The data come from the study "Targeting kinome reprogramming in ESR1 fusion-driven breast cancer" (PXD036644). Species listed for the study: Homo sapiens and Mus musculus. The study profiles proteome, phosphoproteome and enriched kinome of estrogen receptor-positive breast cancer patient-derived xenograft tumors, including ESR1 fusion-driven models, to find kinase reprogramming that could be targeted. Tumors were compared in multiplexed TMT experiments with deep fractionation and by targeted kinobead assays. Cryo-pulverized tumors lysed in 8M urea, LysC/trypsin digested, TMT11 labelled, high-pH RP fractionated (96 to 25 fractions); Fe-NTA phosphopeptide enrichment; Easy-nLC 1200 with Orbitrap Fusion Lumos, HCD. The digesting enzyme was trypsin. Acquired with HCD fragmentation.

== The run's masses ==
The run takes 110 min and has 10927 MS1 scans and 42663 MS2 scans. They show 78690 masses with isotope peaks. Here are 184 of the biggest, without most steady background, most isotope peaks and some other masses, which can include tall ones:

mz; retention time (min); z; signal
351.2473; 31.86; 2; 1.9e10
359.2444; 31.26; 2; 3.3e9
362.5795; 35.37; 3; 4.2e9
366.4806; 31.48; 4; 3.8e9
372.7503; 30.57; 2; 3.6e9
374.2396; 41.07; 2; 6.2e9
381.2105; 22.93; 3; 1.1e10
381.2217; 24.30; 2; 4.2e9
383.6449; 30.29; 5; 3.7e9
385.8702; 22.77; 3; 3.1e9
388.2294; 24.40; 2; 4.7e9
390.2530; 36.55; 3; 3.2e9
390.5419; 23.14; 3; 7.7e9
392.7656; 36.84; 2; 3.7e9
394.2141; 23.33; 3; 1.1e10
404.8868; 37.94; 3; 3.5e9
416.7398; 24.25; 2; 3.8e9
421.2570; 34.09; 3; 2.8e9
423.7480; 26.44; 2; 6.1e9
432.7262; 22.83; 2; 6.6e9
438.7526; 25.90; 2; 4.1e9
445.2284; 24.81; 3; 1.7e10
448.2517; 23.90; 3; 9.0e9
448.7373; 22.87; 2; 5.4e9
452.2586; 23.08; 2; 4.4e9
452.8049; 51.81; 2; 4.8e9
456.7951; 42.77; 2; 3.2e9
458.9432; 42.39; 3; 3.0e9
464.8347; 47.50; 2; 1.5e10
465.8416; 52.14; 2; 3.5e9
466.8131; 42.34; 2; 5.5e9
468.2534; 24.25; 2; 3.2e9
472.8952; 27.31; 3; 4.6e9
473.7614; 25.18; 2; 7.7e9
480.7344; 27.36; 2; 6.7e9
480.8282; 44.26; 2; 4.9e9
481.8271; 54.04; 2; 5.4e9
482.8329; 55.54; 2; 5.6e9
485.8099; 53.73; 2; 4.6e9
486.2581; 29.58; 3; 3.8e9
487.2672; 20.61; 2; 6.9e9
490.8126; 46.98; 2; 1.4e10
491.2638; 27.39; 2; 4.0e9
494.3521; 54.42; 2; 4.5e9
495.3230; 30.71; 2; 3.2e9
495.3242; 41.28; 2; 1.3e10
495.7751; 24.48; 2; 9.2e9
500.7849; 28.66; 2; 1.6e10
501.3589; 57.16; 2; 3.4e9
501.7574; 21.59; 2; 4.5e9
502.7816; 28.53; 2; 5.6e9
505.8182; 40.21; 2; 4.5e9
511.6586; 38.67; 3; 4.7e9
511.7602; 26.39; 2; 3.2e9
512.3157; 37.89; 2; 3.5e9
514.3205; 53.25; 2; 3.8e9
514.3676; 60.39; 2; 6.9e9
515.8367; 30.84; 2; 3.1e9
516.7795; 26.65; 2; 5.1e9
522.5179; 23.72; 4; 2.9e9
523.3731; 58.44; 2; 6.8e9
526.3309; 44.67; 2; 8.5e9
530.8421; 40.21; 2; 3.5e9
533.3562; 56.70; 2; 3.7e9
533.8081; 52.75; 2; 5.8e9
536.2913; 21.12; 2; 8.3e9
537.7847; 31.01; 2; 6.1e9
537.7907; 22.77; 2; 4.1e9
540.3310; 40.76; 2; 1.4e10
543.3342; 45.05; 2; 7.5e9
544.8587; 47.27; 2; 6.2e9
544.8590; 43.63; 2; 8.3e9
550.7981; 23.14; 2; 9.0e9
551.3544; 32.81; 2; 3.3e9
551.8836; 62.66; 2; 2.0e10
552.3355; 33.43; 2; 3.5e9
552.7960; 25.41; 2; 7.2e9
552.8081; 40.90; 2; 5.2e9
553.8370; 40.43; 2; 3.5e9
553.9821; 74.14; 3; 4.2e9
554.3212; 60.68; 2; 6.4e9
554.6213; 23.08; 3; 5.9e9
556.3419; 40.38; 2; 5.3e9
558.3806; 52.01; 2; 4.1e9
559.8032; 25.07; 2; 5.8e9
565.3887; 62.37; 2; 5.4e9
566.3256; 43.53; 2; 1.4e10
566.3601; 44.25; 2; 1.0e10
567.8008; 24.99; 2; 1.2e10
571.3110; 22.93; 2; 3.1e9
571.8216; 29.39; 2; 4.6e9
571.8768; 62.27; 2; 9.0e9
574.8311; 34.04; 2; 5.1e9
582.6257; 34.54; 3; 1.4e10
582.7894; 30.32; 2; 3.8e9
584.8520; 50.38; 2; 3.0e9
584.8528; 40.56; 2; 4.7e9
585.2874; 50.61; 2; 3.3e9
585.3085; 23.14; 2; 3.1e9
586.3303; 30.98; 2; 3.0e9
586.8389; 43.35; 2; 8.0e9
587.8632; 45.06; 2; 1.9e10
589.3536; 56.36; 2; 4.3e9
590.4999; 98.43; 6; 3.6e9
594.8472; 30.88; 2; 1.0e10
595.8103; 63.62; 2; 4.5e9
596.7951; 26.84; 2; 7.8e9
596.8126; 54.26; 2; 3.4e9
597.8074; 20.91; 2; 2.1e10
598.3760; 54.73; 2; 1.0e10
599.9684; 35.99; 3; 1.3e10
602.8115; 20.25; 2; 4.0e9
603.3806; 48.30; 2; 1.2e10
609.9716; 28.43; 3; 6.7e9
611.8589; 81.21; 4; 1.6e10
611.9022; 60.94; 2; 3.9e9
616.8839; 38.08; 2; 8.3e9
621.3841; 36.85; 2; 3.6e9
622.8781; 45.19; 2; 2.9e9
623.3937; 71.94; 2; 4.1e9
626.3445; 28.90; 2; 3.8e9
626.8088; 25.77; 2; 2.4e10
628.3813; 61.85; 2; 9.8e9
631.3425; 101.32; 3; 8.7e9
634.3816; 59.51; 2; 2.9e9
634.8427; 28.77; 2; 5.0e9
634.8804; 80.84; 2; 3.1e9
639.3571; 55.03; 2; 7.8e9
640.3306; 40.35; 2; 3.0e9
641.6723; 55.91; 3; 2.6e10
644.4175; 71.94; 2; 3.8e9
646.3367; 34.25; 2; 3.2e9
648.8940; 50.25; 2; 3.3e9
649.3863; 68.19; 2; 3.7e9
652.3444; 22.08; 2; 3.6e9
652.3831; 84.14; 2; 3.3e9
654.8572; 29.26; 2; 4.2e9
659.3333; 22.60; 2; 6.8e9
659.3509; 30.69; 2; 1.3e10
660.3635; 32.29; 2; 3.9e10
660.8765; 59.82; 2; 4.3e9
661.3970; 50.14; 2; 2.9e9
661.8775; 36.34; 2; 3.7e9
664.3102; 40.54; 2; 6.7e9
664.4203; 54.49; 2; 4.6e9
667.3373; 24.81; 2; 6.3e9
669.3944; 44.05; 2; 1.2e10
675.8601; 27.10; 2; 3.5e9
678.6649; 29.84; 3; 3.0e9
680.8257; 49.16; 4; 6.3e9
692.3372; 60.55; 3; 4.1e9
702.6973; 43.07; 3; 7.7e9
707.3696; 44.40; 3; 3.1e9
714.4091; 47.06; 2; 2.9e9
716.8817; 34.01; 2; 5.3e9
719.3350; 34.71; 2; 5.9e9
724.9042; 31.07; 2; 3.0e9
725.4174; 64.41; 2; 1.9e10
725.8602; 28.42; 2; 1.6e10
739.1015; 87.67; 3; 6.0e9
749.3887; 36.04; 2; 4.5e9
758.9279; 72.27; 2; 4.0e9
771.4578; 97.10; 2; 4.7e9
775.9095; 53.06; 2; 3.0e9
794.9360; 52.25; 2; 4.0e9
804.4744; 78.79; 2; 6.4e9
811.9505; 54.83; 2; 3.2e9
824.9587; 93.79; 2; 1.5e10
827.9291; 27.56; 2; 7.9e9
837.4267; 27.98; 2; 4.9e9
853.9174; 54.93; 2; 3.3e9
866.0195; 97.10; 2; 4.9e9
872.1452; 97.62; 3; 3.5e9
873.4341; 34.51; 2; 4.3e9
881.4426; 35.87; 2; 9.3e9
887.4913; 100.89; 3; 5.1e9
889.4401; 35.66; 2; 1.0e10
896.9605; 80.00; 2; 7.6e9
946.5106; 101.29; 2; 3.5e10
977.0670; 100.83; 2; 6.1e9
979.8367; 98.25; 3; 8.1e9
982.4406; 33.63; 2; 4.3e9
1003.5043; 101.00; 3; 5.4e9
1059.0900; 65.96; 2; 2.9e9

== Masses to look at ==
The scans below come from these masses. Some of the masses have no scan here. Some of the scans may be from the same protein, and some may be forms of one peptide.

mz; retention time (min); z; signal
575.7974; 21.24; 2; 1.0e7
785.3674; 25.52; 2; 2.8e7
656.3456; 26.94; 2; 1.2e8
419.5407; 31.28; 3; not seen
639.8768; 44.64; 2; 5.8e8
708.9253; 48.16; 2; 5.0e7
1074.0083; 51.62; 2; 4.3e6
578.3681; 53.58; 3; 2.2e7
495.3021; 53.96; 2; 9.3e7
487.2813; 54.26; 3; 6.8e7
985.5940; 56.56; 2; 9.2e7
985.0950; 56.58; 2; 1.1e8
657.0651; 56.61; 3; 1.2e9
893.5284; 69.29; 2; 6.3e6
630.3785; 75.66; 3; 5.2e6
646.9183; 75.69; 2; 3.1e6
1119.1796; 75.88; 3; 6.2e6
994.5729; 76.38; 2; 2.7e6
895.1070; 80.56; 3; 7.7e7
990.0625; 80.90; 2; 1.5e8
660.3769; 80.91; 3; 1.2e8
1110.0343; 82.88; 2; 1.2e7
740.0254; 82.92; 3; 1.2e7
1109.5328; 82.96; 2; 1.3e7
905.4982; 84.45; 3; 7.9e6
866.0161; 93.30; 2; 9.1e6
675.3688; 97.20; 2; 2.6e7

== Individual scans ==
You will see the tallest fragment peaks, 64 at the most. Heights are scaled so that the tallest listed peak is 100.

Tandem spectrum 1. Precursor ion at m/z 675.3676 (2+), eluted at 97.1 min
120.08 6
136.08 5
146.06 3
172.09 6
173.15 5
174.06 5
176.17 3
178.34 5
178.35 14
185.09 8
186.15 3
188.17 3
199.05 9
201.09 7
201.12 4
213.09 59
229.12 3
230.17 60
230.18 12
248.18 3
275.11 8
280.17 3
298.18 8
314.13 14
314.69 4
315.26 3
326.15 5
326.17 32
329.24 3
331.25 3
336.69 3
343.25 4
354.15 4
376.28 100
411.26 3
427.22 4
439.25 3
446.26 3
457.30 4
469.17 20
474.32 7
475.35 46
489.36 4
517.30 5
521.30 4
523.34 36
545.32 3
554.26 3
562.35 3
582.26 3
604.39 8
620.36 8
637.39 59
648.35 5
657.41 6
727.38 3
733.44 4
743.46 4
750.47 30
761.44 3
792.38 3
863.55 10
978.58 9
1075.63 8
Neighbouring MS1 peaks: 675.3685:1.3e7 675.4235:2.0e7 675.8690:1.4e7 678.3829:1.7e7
Explained peaks: 120.08 Imm-F, 146.06 a1, 174.06 b1, 185.09 PD-CO internal, 201.12 DL-CO internal, 213.09 PD internal, 229.12 DL internal, 230.17 tag ion, 275.11 b2, 314.13 TPD internal, 326.17 PDL internal, 354.15 b3-H2O, 376.28 y1, 427.22 TPDL internal, 439.25 PDLL internal, 469.17 b4-H2O, 523.34 y2, 582.26 b5-H2O, 620.36 y3-NH3, 637.39 y3, 733.44 y4-NH3, 750.47 y4, 863.55 y5, 978.58 y6, 1075.63 y7
Proposed peptides:
1. (+42.01)-MTPDLLNFK(+229.16) (99%)
From: Myosin phosphatase Rho-interacting protein (Mprip, P97434, Mus musculus) (or a close relative)

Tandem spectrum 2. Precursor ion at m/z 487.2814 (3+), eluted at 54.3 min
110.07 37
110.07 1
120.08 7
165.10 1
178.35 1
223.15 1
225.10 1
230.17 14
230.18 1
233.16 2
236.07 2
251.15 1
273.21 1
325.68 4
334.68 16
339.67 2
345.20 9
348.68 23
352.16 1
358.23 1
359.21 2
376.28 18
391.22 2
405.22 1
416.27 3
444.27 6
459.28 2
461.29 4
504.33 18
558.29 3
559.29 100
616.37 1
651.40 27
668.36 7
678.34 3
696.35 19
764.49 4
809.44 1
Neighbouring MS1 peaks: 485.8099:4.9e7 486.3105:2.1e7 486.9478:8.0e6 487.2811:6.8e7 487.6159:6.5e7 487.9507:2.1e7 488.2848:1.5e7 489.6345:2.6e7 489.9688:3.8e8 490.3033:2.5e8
Explained peaks: 110.07 Imm-H, 120.08 Imm-F, 223.15 HL-CO internal, 230.17 tag ion, 251.15 HL internal, 339.67 b4-H2O++, 345.20 b1, 348.68 b4++, 352.16 VDH internal, 376.28 y1, 405.22 b5++, 416.27 a2, 444.27 b2, 504.33 y2, 559.29 b3, 651.40 y3, 668.36 a4, 678.34 b4-H2O, 696.35 b4, 764.49 y4, 809.44 b5
Proposed peptides:
1. (+229.16)-DVDHLFQK(+229.16) (99%)
From: Guanylate-binding protein 1 (GBP1, P32455) (or a close relative)

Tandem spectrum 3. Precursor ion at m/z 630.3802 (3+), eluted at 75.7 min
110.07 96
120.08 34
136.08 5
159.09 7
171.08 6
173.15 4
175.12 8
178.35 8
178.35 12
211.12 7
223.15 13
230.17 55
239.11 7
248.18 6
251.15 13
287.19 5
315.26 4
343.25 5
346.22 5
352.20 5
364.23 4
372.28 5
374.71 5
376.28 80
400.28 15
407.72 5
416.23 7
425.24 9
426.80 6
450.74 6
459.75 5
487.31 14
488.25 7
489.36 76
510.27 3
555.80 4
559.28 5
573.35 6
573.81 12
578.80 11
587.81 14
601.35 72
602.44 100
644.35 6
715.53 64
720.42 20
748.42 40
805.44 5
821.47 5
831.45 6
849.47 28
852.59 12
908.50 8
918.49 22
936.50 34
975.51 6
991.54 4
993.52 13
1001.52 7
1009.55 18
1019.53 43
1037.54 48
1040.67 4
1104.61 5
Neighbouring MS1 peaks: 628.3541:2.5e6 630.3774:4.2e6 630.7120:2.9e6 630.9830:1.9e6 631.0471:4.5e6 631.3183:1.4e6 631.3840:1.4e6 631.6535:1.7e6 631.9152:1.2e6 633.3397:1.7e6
Explained peaks: 110.07 Imm-H, 120.08 Imm-F, 211.12 TH-CO internal, 223.15 HL-CO internal, 230.17 tag ion, 239.11 TH internal, 251.15 HL internal, 287.19 b1, 352.20 THL internal, 364.23 HLL internal, 372.28 a2, 376.28 y1, 400.28 b2, 426.80 y5++, 487.31 b3, 489.36 y2, 573.35 a4, 578.80 b9-H2O++, 587.81 b9++, 601.35 b4, 602.44 y3, 644.35 b10++, 715.53 y4, 720.42 a5, 748.42 b5, 821.47 a6, 831.45 b6-H2O, 849.47 b6, 852.59 y5, 908.50 a7, 918.49 b7-H2O, 936.50 b7, 1009.55 a8, 1019.53 b8-H2O, 1037.54 b8, 1040.67 y7
Proposed peptides:
1. (+229.16)-GLSNFTSTHLLLK(+229.16) (99%)
From: Methyl-CpG-binding domain protein 4 (MBD4, O95243)

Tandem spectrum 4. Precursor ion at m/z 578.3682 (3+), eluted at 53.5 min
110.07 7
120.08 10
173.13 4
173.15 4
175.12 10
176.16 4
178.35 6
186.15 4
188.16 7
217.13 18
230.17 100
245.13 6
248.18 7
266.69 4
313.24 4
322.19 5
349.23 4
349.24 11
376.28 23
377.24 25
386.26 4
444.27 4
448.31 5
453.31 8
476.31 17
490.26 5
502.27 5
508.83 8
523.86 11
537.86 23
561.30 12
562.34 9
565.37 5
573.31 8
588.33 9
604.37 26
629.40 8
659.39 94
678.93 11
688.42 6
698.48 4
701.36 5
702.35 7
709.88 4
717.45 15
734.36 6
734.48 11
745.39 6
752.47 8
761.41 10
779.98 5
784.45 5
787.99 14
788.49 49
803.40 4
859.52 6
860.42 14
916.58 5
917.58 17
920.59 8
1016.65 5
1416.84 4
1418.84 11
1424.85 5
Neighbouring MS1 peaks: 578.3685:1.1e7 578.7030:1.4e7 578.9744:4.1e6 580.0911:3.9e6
Explained peaks: 120.08 Imm-F, 230.17 tag ion, 349.24 a1, 376.28 y1, 377.24 b1, 448.31 a2, 476.31 b2, 508.83 y5++, 537.86 b5++, 562.34 y3, 565.37 y6++, 604.37 b3, 629.40 y7++, 659.39 y4, 678.93 y8++, 698.48 VQLK(+229.16) internal, 717.45 b4, 1016.65 y5
Proposed peptides:
1. (+229.16)-FVQLK(+229.16)PGEK(+229.16) (99%)
From: Mediator of RNA polymerase II transcription subunit 6 (MED6, O75586)

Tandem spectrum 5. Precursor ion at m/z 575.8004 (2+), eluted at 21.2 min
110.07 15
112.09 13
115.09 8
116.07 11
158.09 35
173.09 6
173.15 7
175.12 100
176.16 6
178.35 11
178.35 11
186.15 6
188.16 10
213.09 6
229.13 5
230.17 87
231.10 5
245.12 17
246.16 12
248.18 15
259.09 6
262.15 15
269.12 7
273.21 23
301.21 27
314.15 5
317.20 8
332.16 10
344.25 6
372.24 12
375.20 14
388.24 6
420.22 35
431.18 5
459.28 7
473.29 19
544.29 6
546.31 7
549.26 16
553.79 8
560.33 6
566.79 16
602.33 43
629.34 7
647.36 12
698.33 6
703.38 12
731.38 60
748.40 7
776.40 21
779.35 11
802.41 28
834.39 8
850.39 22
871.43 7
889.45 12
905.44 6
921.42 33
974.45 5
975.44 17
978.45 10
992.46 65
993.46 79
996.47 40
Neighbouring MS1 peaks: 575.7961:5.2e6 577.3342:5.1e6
Explained peaks: 112.09 Imm-R-NH3, 158.09 y1-NH3, 173.09 AT internal, 175.12 y1, 213.09 TE-H2O internal, 230.17 tag ion, 231.10 TE internal, 245.12 y2-NH3, 259.09 EE internal, 262.15 y2, 273.21 a1, 301.21 b1, 332.16 y3-NH3, 344.25 a2, 372.24 b2, 420.22 y4, 431.18 ATEE internal, 473.29 b3, 549.26 y5, 566.79 prec-H2O++, 602.33 b4, 703.38 a5, 731.38 b5, 779.35 y7, 802.41 b6, 850.39 y8, 871.43 b7-H2O, 889.45 b7
Proposed peptides:
1. (+229.16)-AATEEASSR (99%)
From: Arginine/serine-rich protein 1 (RSRP1, Q9BUV0)

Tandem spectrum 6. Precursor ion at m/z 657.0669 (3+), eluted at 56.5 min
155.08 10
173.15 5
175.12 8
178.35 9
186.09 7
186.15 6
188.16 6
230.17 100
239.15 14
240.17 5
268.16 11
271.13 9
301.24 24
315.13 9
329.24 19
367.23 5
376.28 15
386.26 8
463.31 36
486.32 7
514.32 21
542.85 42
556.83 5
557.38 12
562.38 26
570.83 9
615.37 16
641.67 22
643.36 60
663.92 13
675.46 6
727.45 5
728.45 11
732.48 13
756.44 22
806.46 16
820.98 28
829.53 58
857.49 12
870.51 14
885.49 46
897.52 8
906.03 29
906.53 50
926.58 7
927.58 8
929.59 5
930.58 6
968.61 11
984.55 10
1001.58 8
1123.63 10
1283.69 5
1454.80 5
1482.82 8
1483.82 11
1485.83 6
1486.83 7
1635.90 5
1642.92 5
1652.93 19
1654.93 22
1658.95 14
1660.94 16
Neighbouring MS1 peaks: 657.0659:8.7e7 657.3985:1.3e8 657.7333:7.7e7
Explained peaks: 155.08 PG internal, 186.09 GQ internal, 230.17 tag ion, 268.16 PGI internal, 301.24 a1, 315.13 GQE internal, 329.24 b1, 367.23 PGIV internal, 376.28 y1, 386.26 b2, 463.31 y2, 486.32 a3, 514.32 b3, 542.85 y8++, 562.38 y3, 570.83 b8++, 615.37 a4, 643.36 b4, 663.92 y10++, 675.46 y4, 728.45 y11++, 732.48 y5, 756.44 b5, 820.98 y13++, 829.53 y6, 857.49 a6, 885.49 b6, 968.61 y7-NH3, 984.55 b7, 1123.63 b8-NH3
Proposed peptides:
1. (+229.16)-VGQEIEVRPGIVSK(+229.16) (99%)
From: Eukaryotic translation initiation factor 2 subunit 3 (EIF2S3, P41091) (or a close relative)

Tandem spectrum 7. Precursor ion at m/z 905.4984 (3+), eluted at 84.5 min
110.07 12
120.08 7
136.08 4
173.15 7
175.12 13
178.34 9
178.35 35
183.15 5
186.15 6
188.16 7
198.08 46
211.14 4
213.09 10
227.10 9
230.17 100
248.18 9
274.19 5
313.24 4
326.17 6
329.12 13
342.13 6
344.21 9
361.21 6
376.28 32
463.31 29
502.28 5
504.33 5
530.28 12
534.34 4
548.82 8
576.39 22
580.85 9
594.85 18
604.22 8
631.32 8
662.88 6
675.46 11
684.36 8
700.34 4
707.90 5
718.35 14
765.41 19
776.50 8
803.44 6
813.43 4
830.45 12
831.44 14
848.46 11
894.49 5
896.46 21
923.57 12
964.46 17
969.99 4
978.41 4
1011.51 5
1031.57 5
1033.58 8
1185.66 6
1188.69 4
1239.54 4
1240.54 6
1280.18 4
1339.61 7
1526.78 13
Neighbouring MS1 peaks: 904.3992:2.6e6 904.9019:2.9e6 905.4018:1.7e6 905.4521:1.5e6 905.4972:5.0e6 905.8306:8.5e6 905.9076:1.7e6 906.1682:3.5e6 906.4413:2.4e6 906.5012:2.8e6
Explained peaks: 120.08 Imm-F, 230.17 tag ion, 342.13 PED internal, 344.21 b1, 376.28 y1, 463.31 y2, 502.28 a3, 530.28 b3, 576.39 y3, 594.85 b7++, 604.22 PEDFD internal, 631.32 b4, 675.46 y4, 700.34 b5-H2O, 707.90 b9++, 718.35 b5, 765.41 b10++, 776.50 y5, 803.44 a6, 813.43 b6-H2O, 831.44 b6, 896.46 b12++, 923.57 y6, 969.99 b13++, 1011.51 b14-H2O++, 1033.58 y14-H2O++, 1185.66 y8, 1188.69 b7, 1526.78 y11
Proposed peptides:
1. (+229.16)-NGETSLK(+229.16)PEDFDFTVLSK(+229.16) (99%)
From: Methyl-CpG-binding domain protein 4 (MBD4, O95243)

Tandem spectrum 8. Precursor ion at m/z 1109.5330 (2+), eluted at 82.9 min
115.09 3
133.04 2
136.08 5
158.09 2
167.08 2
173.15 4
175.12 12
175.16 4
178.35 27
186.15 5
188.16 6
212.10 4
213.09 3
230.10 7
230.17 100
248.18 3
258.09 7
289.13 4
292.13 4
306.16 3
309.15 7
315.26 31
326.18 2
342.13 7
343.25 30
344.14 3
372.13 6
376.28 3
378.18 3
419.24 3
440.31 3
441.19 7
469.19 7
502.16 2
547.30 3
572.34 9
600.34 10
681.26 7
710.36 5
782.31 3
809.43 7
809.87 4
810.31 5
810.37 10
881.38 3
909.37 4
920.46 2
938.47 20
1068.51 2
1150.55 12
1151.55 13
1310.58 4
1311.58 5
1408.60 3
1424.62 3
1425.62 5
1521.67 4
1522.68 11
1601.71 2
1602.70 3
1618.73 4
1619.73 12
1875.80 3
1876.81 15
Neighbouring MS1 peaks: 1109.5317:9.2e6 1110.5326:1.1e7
Explained peaks: 133.04 Imm-C(cam), 136.08 Imm-Y, 158.09 y1-NH3, 175.12 y1, 230.17 tag ion, 289.13 y2-NH3, 306.16 y2, 309.15 PPN internal, 315.26 a1, 342.13 PDE internal, 343.25 b1, 372.13 PNC(+57.02) internal, 419.24 y3, 440.31 b2, 441.19 PDEV internal, 469.19 C(+57.02)PPN internal, 502.16 C(+57.02)PDE internal, 547.30 y4, 572.34 a3, 600.34 b3, 681.26 PPNC(+57.02)PD internal, 710.36 y5, 809.43 y6, 809.87 y13++, 881.38 y14-NH3++, 920.46 y7-H2O, 938.47 y7, 1068.51 b7, 1150.55 y9, 1151.55 y9 iso1, 1310.58 y10, 1311.58 y10 iso1, 1424.62 y11, 1425.62 y11 iso1, 1521.67 y12, 1601.71 y13-NH3, 1602.70 y13-NH3 iso1, 1618.73 y13, 1875.80 y15
Proposed peptides:
1. (+229.16)-LPC(+57.02)PPNC(+57.02)PDEVYQLMR (99%)
From: Tyrosine-protein kinase JAK1 (JAK1, P23458)

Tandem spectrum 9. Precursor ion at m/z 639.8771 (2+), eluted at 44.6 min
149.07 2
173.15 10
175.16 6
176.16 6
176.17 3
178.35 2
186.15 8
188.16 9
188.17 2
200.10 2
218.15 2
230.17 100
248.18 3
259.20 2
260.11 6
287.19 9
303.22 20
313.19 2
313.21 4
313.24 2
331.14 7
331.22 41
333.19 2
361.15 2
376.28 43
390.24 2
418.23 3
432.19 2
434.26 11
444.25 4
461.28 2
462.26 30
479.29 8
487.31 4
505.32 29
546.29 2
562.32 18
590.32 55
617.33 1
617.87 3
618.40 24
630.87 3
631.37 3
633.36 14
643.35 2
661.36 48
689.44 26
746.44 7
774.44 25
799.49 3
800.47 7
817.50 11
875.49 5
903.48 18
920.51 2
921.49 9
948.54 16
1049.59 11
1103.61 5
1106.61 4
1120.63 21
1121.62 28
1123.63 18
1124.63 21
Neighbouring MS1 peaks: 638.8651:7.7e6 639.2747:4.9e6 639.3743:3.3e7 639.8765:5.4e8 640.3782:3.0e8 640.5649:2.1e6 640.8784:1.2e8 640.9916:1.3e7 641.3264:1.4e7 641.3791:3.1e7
Explained peaks: 200.10 QA internal, 230.17 tag ion, 260.11 MQ internal, 303.22 a1, 313.19 QAL internal, 331.14 MQA internal, 331.22 b1, 376.28 y1, 434.26 a2, 444.25 b2-H2O, 462.26 b2, 487.31 y2-H2O, 505.32 y2, 562.32 a3, 590.32 b3, 618.40 y3, 630.87 prec-H2O++, 631.37 prec-NH3++, 633.36 a4, 643.35 b4-H2O, 661.36 b4, 689.44 y4, 746.44 a5, 774.44 b5, 799.49 y5-H2O, 800.47 y5-NH3, 817.50 y5, 875.49 a6, 903.48 b6, 948.54 y6
Proposed peptides:
1. (+229.16)-TMQALEK(+229.16) (99%)
From: Isoform 2 of Glutamine and serine-rich protein 1 (QSER1, Q2KHR3-2) (or a close relative)

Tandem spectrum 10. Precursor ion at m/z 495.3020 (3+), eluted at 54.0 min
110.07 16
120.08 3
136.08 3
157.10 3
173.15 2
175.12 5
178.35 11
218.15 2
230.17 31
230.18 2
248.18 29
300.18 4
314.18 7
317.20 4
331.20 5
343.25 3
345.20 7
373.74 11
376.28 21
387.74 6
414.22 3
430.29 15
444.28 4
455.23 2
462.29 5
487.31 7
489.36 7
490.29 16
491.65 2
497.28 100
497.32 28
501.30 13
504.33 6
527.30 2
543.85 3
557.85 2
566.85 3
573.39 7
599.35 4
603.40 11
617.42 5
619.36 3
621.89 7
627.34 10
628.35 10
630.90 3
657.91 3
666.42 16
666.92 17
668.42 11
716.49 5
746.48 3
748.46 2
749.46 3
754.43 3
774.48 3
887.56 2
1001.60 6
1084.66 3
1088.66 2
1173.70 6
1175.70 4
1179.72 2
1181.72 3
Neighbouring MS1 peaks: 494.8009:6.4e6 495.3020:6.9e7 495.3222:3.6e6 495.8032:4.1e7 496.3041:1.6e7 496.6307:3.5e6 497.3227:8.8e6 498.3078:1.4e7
Explained peaks: no assignments
Proposed peptides: no reliable match

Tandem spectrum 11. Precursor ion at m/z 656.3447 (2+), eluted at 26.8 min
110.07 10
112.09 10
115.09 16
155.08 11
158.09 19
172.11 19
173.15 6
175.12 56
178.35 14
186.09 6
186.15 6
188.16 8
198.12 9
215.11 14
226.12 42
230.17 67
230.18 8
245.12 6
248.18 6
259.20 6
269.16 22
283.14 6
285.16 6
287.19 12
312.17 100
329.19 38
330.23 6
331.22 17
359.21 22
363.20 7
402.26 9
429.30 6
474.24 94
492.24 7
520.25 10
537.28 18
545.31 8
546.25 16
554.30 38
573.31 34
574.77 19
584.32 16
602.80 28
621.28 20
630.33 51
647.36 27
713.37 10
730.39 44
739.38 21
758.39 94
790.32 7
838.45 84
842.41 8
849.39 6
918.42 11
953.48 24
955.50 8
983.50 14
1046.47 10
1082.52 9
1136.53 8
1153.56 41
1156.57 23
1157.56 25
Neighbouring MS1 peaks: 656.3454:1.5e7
Explained peaks: 112.09 Imm-R-NH3, 155.08 PG internal, 158.09 y1-NH3, 175.12 y1, 186.09 GQ internal, 198.12 QP-CO internal, 215.11 y2-NH3, 226.12 QP internal, 230.17 tag ion, 283.14 GQP internal, 285.16 VGQ internal, 312.17 y3-NH3, 329.19 y3, 331.22 a1, 359.21 b1, 474.24 b2, 537.28 y5-NH3, 545.31 a3, 554.30 y5, 573.31 b3, 630.33 b4, 730.39 a5, 739.38 y7, 758.39 b5, 838.45 y8, 953.48 y9, 955.50 a7, 983.50 b7
Proposed peptides:
1. (+229.16)-EDVGQPQPGR (99%)
From: Transgelin-2 (Tagln2, Q9WVA4, Mus musculus)

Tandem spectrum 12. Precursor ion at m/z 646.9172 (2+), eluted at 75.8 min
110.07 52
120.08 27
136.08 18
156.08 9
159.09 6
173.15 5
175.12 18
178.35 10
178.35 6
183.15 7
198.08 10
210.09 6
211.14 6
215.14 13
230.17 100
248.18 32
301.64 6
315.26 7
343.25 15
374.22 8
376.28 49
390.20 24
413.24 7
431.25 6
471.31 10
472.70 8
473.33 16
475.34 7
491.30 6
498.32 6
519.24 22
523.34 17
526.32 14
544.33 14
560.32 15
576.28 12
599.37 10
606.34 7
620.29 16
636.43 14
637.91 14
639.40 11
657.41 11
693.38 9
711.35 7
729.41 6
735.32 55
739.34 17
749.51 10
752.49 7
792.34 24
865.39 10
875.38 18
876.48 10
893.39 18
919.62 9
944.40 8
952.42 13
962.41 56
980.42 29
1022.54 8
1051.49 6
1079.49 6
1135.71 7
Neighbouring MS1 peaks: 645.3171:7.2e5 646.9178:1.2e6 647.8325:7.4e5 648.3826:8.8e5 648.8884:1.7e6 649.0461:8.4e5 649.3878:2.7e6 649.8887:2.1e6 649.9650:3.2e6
Explained peaks: 120.08 Imm-F, 230.17 tag ion, 374.22 b2, 376.28 y1, 523.34 y2, 526.32 b4-H2O, 544.33 b4, 636.43 y3, 637.91 prec-H2O++, 639.40 b5-H2O, 657.41 b5, 749.51 y4, 752.49 b6-H2O, 919.62 y6
Proposed peptides:
1. (+229.16)-SGAVLLFK(+229.16) (65%)
2. (+229.16)-NISIIFK(+229.16) (10%)
From: Class II MHC E-beta 2 (a/k) gene exon 4 (Q6LBW1, Mus musculus), if the peptide is right

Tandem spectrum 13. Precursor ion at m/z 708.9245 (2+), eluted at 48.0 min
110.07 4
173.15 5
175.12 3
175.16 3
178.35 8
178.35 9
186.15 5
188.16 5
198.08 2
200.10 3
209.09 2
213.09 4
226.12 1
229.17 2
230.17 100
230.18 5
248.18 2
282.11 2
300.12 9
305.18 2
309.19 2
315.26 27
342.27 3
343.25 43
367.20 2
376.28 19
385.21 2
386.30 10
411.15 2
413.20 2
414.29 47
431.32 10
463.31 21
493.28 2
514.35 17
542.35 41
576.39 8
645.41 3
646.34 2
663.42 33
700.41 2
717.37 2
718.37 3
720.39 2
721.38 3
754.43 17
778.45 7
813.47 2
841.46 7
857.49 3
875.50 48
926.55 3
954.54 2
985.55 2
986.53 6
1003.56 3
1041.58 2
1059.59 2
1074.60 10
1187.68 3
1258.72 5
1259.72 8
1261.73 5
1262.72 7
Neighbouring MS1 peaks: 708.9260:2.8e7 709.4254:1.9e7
Explained peaks: 200.10 AQ internal, 213.09 PD internal, 226.12 QP internal, 230.17 tag ion, 282.11 PDS-H2O internal, 300.12 PDS internal, 315.26 a1, 343.25 b1, 376.28 y1, 386.30 a2, 413.20 PDSL internal, 414.29 b2, 463.31 y2, 493.28 y7-H2O++, 514.35 a3, 542.35 b3, 576.39 y3, 645.41 y4-H2O, 663.42 y4, 700.41 prec-NH3++, 754.43 b5, 778.45 y5, 813.47 a6, 841.46 b6, 857.49 y6-H2O, 875.50 y6, 926.55 a7, 954.54 b7, 985.55 y7-H2O, 986.53 y7-NH3, 1003.56 y7, 1041.58 b8, 1074.60 y8
Proposed peptides:
1. (+229.16)-LAQPDSLSK(+229.16) (99%)
From: MIF4G domain-containing protein (MIF4GD, A9UHW6)

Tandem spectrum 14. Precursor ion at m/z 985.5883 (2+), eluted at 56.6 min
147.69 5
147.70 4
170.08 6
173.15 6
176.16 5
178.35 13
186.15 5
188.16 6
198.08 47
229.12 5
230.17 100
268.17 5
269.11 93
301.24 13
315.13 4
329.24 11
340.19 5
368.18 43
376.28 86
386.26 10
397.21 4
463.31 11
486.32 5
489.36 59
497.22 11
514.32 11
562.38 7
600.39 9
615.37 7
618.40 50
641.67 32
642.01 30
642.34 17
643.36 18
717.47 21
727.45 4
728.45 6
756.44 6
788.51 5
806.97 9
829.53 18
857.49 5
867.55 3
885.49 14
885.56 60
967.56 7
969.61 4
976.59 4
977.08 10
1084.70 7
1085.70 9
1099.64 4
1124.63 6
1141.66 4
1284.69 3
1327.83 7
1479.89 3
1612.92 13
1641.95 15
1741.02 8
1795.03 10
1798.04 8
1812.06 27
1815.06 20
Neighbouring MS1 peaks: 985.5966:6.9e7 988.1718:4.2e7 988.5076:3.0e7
Against scan 6, the neutral mass is about 0.98 Da heavier. The peaks in common include scan 6's b3, b4, b5, b6, y1, y2, y3 and y6.
Explained peaks: 230.17 tag ion, 268.17 PGI internal, 301.24 a1, 315.13 GQE internal, 329.24 b1, 376.28 y1, 386.26 b2, 463.31 y2, 486.32 a3, 514.32 b3, 562.38 y3, 615.37 a4, 643.36 b4, 728.45 a5, 756.44 b5, 829.53 y6, 857.49 a6, 885.49 b6, 976.59 prec-H2O++, 977.08 prec-NH3++, 1641.95 y13
Proposed peptides:
1. (+229.16)-VGQEIEVR(+0.98)PGIVSK(+229.16) (75%)
From: Eukaryotic translation initiation factor 2 subunit 3 (EIF2S3, P41091) (or a close relative), if the peptide is right

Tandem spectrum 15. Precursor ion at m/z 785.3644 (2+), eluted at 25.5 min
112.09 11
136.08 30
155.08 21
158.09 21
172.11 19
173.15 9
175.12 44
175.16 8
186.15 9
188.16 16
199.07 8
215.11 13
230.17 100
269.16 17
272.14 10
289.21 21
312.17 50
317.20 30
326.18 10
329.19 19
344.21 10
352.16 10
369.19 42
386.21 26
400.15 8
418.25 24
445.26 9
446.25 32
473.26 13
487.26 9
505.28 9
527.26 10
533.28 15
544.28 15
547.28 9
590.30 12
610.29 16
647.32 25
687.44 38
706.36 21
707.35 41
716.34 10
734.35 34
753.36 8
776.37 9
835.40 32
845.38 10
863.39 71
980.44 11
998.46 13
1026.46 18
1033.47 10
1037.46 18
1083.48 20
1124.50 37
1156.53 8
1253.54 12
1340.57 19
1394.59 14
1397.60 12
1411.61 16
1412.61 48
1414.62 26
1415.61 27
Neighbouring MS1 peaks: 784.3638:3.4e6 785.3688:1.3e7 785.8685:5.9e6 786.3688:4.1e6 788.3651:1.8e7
Explained peaks: 112.09 Imm-R-NH3, 136.08 Imm-Y, 155.08 GP internal, 158.09 y1-NH3, 175.12 y1, 215.11 y2-NH3, 230.17 tag ion, 289.21 a1, 312.17 y3-NH3, 317.20 b1, 329.19 y3, 369.19 y4-NH3, 386.21 y4, 418.25 a2, 446.25 b2, 487.26 y5, 505.28 a3, 527.26 y6-NH3, 533.28 b3, 544.28 y6, 590.30 b4, 647.32 b5, 706.36 a6, 707.35 y7, 716.34 b6-H2O, 734.35 b6, 776.37 prec-H2O++, 835.40 a7, 845.38 b7-H2O, 863.39 b7, 980.44 y10, 998.46 a8, 1026.46 b8, 1037.46 y11, 1083.48 b9, 1124.50 y12, 1253.54 y13
Proposed peptides:
1. (+229.16)-SESGGSEYGTGPGR (90%)
From: Chromodomain-helicase-DNA-binding protein 3 (CHD3, Q12873)

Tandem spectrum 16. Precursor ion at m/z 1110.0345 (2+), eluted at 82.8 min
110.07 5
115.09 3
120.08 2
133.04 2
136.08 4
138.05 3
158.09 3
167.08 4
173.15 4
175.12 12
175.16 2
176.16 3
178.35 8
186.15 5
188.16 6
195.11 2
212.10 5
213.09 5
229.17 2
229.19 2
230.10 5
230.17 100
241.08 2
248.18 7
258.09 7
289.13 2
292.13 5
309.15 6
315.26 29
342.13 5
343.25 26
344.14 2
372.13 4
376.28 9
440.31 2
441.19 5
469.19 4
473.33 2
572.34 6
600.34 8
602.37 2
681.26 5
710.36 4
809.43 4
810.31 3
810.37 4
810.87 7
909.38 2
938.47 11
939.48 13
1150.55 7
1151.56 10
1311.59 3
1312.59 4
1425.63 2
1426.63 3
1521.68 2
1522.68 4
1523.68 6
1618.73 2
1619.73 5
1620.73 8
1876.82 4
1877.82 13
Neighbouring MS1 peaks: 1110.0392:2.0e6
Explained peaks: 133.04 Imm-C(cam), 136.08 Imm-Y, 158.09 y1-NH3, 175.12 y1, 230.17 tag ion, 289.13 y2-NH3, 309.15 PPN internal, 315.26 a1, 342.13 PDE internal, 343.25 b1, 372.13 PNC(+57.02) internal, 440.31 b2, 469.19 C(+57.02)PPN internal, 572.34 a3, 600.34 b3, 681.26 PPNC(+57.02)PD internal, 710.36 y5, 809.43 y6, 938.47 y7, 939.48 y7 iso1, 1150.55 y9, 1151.56 y9 iso1, 1521.68 y12, 1522.68 y12 iso1, 1523.68 y12 iso2, 1618.73 y13, 1619.73 y13 iso1, 1620.73 y13 iso2
Proposed peptides:
1. (+229.16)-LPC(+57.02)PPNC(+57.02)PDEVYQLMR selected as M+1 (95%)
From: Tyrosine-protein kinase JAK1 (JAK1, P23458)

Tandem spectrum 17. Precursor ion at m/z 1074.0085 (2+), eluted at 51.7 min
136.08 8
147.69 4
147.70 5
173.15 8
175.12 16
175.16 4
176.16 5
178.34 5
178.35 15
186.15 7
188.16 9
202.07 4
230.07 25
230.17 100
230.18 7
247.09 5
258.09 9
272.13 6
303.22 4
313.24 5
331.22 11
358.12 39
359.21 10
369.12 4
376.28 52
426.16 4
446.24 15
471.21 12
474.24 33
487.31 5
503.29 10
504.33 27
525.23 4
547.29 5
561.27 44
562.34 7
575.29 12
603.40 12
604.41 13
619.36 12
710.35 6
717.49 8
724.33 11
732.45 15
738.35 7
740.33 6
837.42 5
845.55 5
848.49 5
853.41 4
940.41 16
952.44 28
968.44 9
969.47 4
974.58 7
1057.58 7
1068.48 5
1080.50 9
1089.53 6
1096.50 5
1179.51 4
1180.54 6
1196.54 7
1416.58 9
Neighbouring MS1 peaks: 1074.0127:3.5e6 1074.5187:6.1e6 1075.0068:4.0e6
Explained peaks: 136.08 Imm-Y, 230.17 tag ion, 331.22 a1, 359.21 b1, 376.28 y1, 446.24 a2, 474.24 b2, 487.31 y2-H2O, 547.29 a3, 562.34 y3, 575.29 b3, 619.36 y4, 710.35 a4, 732.45 y5, 738.35 b4, 940.41 b6
Proposed peptides:
1. (+229.16)-EDTYSDTC(+57.02)VDLGGEK(+229.16) (99%)
From: Nuclear pore complex protein Nup133 (Nup133, Q8R0G9, Mus musculus)

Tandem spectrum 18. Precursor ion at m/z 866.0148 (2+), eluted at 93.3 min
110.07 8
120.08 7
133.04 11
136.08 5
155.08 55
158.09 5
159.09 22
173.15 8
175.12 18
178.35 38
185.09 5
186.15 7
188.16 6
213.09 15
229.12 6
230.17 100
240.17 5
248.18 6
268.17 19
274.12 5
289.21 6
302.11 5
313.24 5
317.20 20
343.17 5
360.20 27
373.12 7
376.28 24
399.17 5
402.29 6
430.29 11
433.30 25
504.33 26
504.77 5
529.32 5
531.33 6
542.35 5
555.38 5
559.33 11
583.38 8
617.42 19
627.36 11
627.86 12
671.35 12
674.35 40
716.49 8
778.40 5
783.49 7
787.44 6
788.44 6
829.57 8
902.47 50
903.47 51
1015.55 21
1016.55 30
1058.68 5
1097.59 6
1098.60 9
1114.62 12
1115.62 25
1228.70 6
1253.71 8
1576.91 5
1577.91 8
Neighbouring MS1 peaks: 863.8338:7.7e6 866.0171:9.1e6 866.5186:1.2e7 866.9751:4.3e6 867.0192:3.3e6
Explained peaks: 230.17 tag ion, 289.21 a1, 317.20 b1, 376.28 y1, 402.29 a2, 430.29 b2, 433.30 y2, 504.33 y3, 531.33 a3, 559.33 b3, 617.42 y4, 674.35 b4, 716.49 y5, 787.44 b5, 788.44 b5 iso1, 829.57 y6, 902.47 b6, 903.47 b6 iso1, 1015.55 b7, 1114.62 b8
Proposed peptides:
1. (+229.16)-SLEDLDLVIAGK(+229.16) (99%)
From: AT-rich interactive domain-containing protein 5B (ARID5B, Q14865)

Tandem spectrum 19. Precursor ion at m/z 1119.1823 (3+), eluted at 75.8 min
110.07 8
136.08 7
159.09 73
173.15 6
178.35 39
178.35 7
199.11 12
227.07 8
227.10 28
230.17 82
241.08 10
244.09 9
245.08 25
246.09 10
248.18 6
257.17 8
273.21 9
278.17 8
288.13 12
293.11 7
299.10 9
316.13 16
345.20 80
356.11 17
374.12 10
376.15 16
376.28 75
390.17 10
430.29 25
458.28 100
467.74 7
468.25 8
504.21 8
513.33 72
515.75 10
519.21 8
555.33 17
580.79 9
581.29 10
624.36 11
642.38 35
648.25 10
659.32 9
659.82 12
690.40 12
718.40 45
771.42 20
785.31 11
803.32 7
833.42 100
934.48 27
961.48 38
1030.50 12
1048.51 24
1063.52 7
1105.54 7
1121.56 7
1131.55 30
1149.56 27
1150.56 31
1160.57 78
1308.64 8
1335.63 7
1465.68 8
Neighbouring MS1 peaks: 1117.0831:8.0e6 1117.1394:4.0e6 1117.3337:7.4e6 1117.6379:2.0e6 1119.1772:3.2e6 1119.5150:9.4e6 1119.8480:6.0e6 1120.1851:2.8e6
Explained peaks: 110.07 Imm-H, 136.08 Imm-Y, 159.09 Imm-W, 199.11 PE-CO internal, 227.07 ED-H2O internal, 227.10 PE internal, 230.17 tag ion, 244.09 DQ internal, 245.08 ED internal, 246.09 MN internal, 257.17 y2++, 288.13 TW internal, 293.11 EY internal, 316.13 WE internal, 345.20 b1, 356.11 EED-H2O internal, 374.12 EED internal, 376.15 PYD internal, 376.28 y1, 390.17 PEY internal, 430.29 a2, 458.28 b2, 467.74 y5++, 468.25 y5++ iso1, 504.21 PYDQ internal, 513.33 y2, 519.21 PEYE internal, 555.33 b3, 580.79 y7++, 581.29 y7++ iso1, 624.36 y3-H2O, 642.38 y3, 648.25 PEYEE internal, 690.40 a4, 718.40 b4, 771.42 y4, 785.31 PEYEEH internal, 833.42 b5, 934.48 y5, 961.48 b6, 1030.50 b7-H2O, 1048.51 b7, 1063.52 y6, 1121.56 a8, 1131.55 b8-H2O, 1149.56 b8, 1150.56 b8 iso1, 1160.57 y7, 1335.63 b9
Proposed peptides:
1. (+229.16)-DLPYDQSTWEEDEMNIPEYEEHK(+229.16) (99%)
From: Chromodomain-helicase-DNA-binding protein 3 (CHD3, Q12873)

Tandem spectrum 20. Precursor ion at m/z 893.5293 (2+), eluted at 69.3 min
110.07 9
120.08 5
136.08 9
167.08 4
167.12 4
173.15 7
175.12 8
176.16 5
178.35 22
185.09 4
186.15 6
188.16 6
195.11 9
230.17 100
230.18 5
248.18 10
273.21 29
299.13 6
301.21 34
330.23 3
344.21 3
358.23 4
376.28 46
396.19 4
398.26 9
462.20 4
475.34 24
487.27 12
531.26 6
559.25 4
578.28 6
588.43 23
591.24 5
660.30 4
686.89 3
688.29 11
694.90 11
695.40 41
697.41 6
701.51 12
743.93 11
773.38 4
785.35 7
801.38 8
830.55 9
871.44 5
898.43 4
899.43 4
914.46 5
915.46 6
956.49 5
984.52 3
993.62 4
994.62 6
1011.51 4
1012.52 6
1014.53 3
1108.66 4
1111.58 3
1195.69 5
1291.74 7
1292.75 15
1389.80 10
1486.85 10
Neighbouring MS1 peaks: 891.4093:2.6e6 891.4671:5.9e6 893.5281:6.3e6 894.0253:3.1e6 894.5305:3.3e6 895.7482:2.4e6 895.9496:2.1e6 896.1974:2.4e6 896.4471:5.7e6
Explained peaks: 136.08 Imm-Y, 230.17 tag ion, 273.21 a1, 299.13 PSN internal, 301.21 b1, 376.28 y1, 396.19 PPSN internal, 398.26 b2, 462.20 PSNY internal, 475.34 y2, 559.25 PPSNY internal, 588.43 y3, 591.24 PSNYE internal, 688.29 PPSNYE internal, 694.90 y10++, 701.51 y4, 830.55 y5, 993.62 y6, 1291.74 y9
Proposed peptides:
1. (+229.16)-APPPSNYEILVK(+229.16) (99%)
From: Exosome complex exonuclease RRP44 (DIS3, Q9Y2L1)

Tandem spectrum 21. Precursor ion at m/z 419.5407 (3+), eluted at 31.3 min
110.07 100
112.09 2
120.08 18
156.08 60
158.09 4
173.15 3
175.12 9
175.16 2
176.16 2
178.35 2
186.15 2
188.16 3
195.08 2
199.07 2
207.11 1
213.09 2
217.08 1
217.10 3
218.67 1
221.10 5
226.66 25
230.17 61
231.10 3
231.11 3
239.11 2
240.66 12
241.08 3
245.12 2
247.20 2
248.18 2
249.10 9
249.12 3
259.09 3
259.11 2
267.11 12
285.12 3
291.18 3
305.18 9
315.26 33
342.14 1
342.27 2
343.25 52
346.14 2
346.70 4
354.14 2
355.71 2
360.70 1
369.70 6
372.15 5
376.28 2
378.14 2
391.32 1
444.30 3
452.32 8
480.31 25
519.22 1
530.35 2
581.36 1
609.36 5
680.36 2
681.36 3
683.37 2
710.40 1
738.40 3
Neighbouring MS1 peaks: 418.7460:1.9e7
Explained peaks: 110.07 Imm-H, 120.08 Imm-F, 156.08 y1, 199.07 SE-H2O internal, 217.08 SE internal, 230.17 tag ion, 231.10 EE-CO internal, 240.66 b2++, 241.08 EE-H2O internal, 259.09 EE internal, 267.11 y2-H2O, 285.12 y2, 305.18 b3++, 315.26 a1, 343.25 b1, 354.14 y3-H2O, 360.70 b4-H2O++, 369.70 b4++, 372.15 y3, 452.32 a2, 480.31 b2, 519.22 y4, 581.36 a3, 609.36 b3, 710.40 a4, 738.40 b4
Proposed peptides:
1. (+229.16)-IHEEFSEH (99%)
From: Exosome complex exonuclease RRP44 (DIS3, Q9Y2L1)

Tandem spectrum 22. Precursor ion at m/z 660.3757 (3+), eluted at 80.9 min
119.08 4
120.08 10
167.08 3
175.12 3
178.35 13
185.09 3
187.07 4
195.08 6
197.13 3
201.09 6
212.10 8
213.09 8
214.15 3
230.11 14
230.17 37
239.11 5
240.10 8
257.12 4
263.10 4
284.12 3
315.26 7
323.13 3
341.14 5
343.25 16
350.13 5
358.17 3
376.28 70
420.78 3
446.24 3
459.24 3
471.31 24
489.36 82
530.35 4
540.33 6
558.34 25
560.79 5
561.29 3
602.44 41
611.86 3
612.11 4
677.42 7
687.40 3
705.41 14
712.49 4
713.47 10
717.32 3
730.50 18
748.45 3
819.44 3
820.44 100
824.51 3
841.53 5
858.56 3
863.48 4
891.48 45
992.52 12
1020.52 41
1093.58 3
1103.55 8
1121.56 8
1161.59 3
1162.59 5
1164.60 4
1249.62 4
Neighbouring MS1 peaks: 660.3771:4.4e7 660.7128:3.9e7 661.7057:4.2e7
Explained peaks: 120.08 Imm-F, 187.07 DA internal, 201.09 AE internal, 212.10 TQ-H2O internal, 230.11 TQ internal, 230.17 tag ion, 257.12 QQ internal, 263.10 FD internal, 315.26 a1, 343.25 b1, 350.13 SFD internal, 358.17 TQQ internal, 376.28 y1, 471.31 b2, 489.36 y2, 530.35 a3, 540.33 b3-H2O, 558.34 b3, 602.44 y3, 677.42 a4, 687.40 b4-H2O, 705.41 b4, 712.49 y4-H2O, 713.47 y4-NH3, 730.50 y4, 820.44 b5, 841.53 y5-NH3, 858.56 y5, 863.48 a6, 891.48 b6, 992.52 a7, 1020.52 b7, 1093.58 a8, 1103.55 b8-H2O, 1121.56 b8, 1249.62 b9
Proposed peptides:
1. (+229.16)-IQSFDAETQQLLK(+229.16) (99%)
From: MIF4G domain-containing protein (MIF4GD, A9UHW6)

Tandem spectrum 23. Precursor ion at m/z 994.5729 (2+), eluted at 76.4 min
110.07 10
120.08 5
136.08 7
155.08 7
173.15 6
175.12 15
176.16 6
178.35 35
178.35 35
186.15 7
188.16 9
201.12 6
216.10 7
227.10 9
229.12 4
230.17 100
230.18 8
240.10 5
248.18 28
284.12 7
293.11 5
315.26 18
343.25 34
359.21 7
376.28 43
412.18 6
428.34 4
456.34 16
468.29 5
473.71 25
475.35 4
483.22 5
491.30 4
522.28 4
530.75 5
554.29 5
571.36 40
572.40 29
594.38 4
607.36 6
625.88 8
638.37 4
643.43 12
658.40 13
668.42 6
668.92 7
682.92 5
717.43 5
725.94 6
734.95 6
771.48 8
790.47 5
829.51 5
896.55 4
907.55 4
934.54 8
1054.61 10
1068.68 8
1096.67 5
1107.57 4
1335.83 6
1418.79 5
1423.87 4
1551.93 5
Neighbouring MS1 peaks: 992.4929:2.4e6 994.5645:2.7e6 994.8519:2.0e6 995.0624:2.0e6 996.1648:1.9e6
Explained peaks: 136.08 Imm-Y, 230.17 tag ion, 284.12 PEG internal, 315.26 a1, 343.25 b1, 376.28 y1, 412.18 PEGQ internal, 428.34 a2, 456.34 b2, 475.35 y2, 483.22 PEGQA internal, 571.36 b3, 572.40 y3, 643.43 y4, 658.40 b4, 771.48 b5, 934.54 b6, 1054.61 y8
Proposed peptides:
1. (+229.16)-LIN(+0.98)SLYPEGQAPVK(+229.16) (99%)
From: Transgelin-2 (Tagln2, Q9WVA4, Mus musculus)

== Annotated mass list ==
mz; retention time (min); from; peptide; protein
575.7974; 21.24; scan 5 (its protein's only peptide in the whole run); (+229.16)-AATEEASSR; RSRP1 (rests on one peptide)
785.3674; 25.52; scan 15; (+229.16)-SESGGSEYGTGPGR; CHD3
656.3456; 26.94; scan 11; (+229.16)-EDVGQPQPGR; Tagln2
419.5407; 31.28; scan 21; (+229.16)-IHEEFSEH; DIS3
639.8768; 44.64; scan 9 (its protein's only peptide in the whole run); (+229.16)-TMQALEK(+229.16); QSER1 (or a close relative) (rests on one peptide)
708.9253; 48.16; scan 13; (+229.16)-LAQPDSLSK(+229.16); MIF4GD
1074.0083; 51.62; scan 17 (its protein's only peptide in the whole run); (+229.16)-EDTYSDTC(+57.02)VDLGGEK(+229.16); Nup133 (rests on one peptide)
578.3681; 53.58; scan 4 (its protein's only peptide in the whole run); (+229.16)-FVQLK(+229.16)PGEK(+229.16); MED6 (rests on one peptide)
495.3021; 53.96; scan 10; no label; -
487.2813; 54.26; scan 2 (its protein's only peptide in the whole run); (+229.16)-DVDHLFQK(+229.16); GBP1 (or a close relative) (rests on one peptide)
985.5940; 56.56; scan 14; (+229.16)-VGQEIEVR(+0.98)PGIVSK(+229.16) (uncertain); EIF2S3 (or a close relative), if the peptide is right
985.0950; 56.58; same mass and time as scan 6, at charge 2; (+229.16)-VGQEIEVRPGIVSK(+229.16); EIF2S3 (or a close relative)
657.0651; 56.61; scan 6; (+229.16)-VGQEIEVRPGIVSK(+229.16); EIF2S3 (or a close relative)
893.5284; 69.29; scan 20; (+229.16)-APPPSNYEILVK(+229.16); DIS3
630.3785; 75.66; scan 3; (+229.16)-GLSNFTSTHLLLK(+229.16); MBD4
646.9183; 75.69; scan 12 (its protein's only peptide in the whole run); (+229.16)-SGAVLLFK(+229.16) (uncertain); Class II MHC E-beta 2 (a/k) gene exon 4 (Q6LBW1), if the peptide is right (rests on one peptide)
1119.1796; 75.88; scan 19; (+229.16)-DLPYDQSTWEEDEMNIPEYEEHK(+229.16); CHD3
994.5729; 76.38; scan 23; (+229.16)-LIN(+0.98)SLYPEGQAPVK(+229.16); Tagln2
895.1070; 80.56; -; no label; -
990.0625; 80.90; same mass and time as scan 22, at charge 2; (+229.16)-IQSFDAETQQLLK(+229.16); MIF4GD
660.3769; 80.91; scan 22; (+229.16)-IQSFDAETQQLLK(+229.16); MIF4GD
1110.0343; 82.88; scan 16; (+229.16)-LPC(+57.02)PPNC(+57.02)PDEVYQLMR selected as M+1; JAK1
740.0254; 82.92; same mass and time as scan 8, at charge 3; (+229.16)-LPC(+57.02)PPNC(+57.02)PDEVYQLMR; JAK1
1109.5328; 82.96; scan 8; (+229.16)-LPC(+57.02)PPNC(+57.02)PDEVYQLMR; JAK1
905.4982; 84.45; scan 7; (+229.16)-NGETSLK(+229.16)PEDFDFTVLSK(+229.16); MBD4
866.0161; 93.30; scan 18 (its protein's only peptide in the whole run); (+229.16)-SLEDLDLVIAGK(+229.16); ARID5B (rests on one peptide)
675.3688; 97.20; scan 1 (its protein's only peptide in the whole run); (+42.01)-MTPDLLNFK(+229.16); Mprip (or a close relative) (rests on one peptide)

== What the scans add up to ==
- Scans 3 and 7: 2 peptides of Methyl-CpG-binding domain protein 4 (MBD4, O95243). These scans cover residues 131-148 and 203-215 of its 580 residues.
- Scans 11 and 23: 2 peptides of Transgelin-2 (Tagln2, Q9WVA4, Mus musculus). These scans cover residues 40-49 and 65-78 of its 199 residues.
- Scans 13 and 22: 2 peptides of MIF4G domain-containing protein (MIF4GD, A9UHW6). These scans cover residues 11-23 and 136-144 of its 222 residues.
- Scans 15 and 19: 2 peptides of Chromodomain-helicase-DNA-binding protein 3 (CHD3, Q12873). These scans cover residues 88-101 and 655-677 of its 2000 residues.
- Scans 20 and 21: 2 peptides of Exosome complex exonuclease RRP44 (DIS3, Q9Y2L1). These scans cover residues 678-685 and 693-704 of its 958 residues.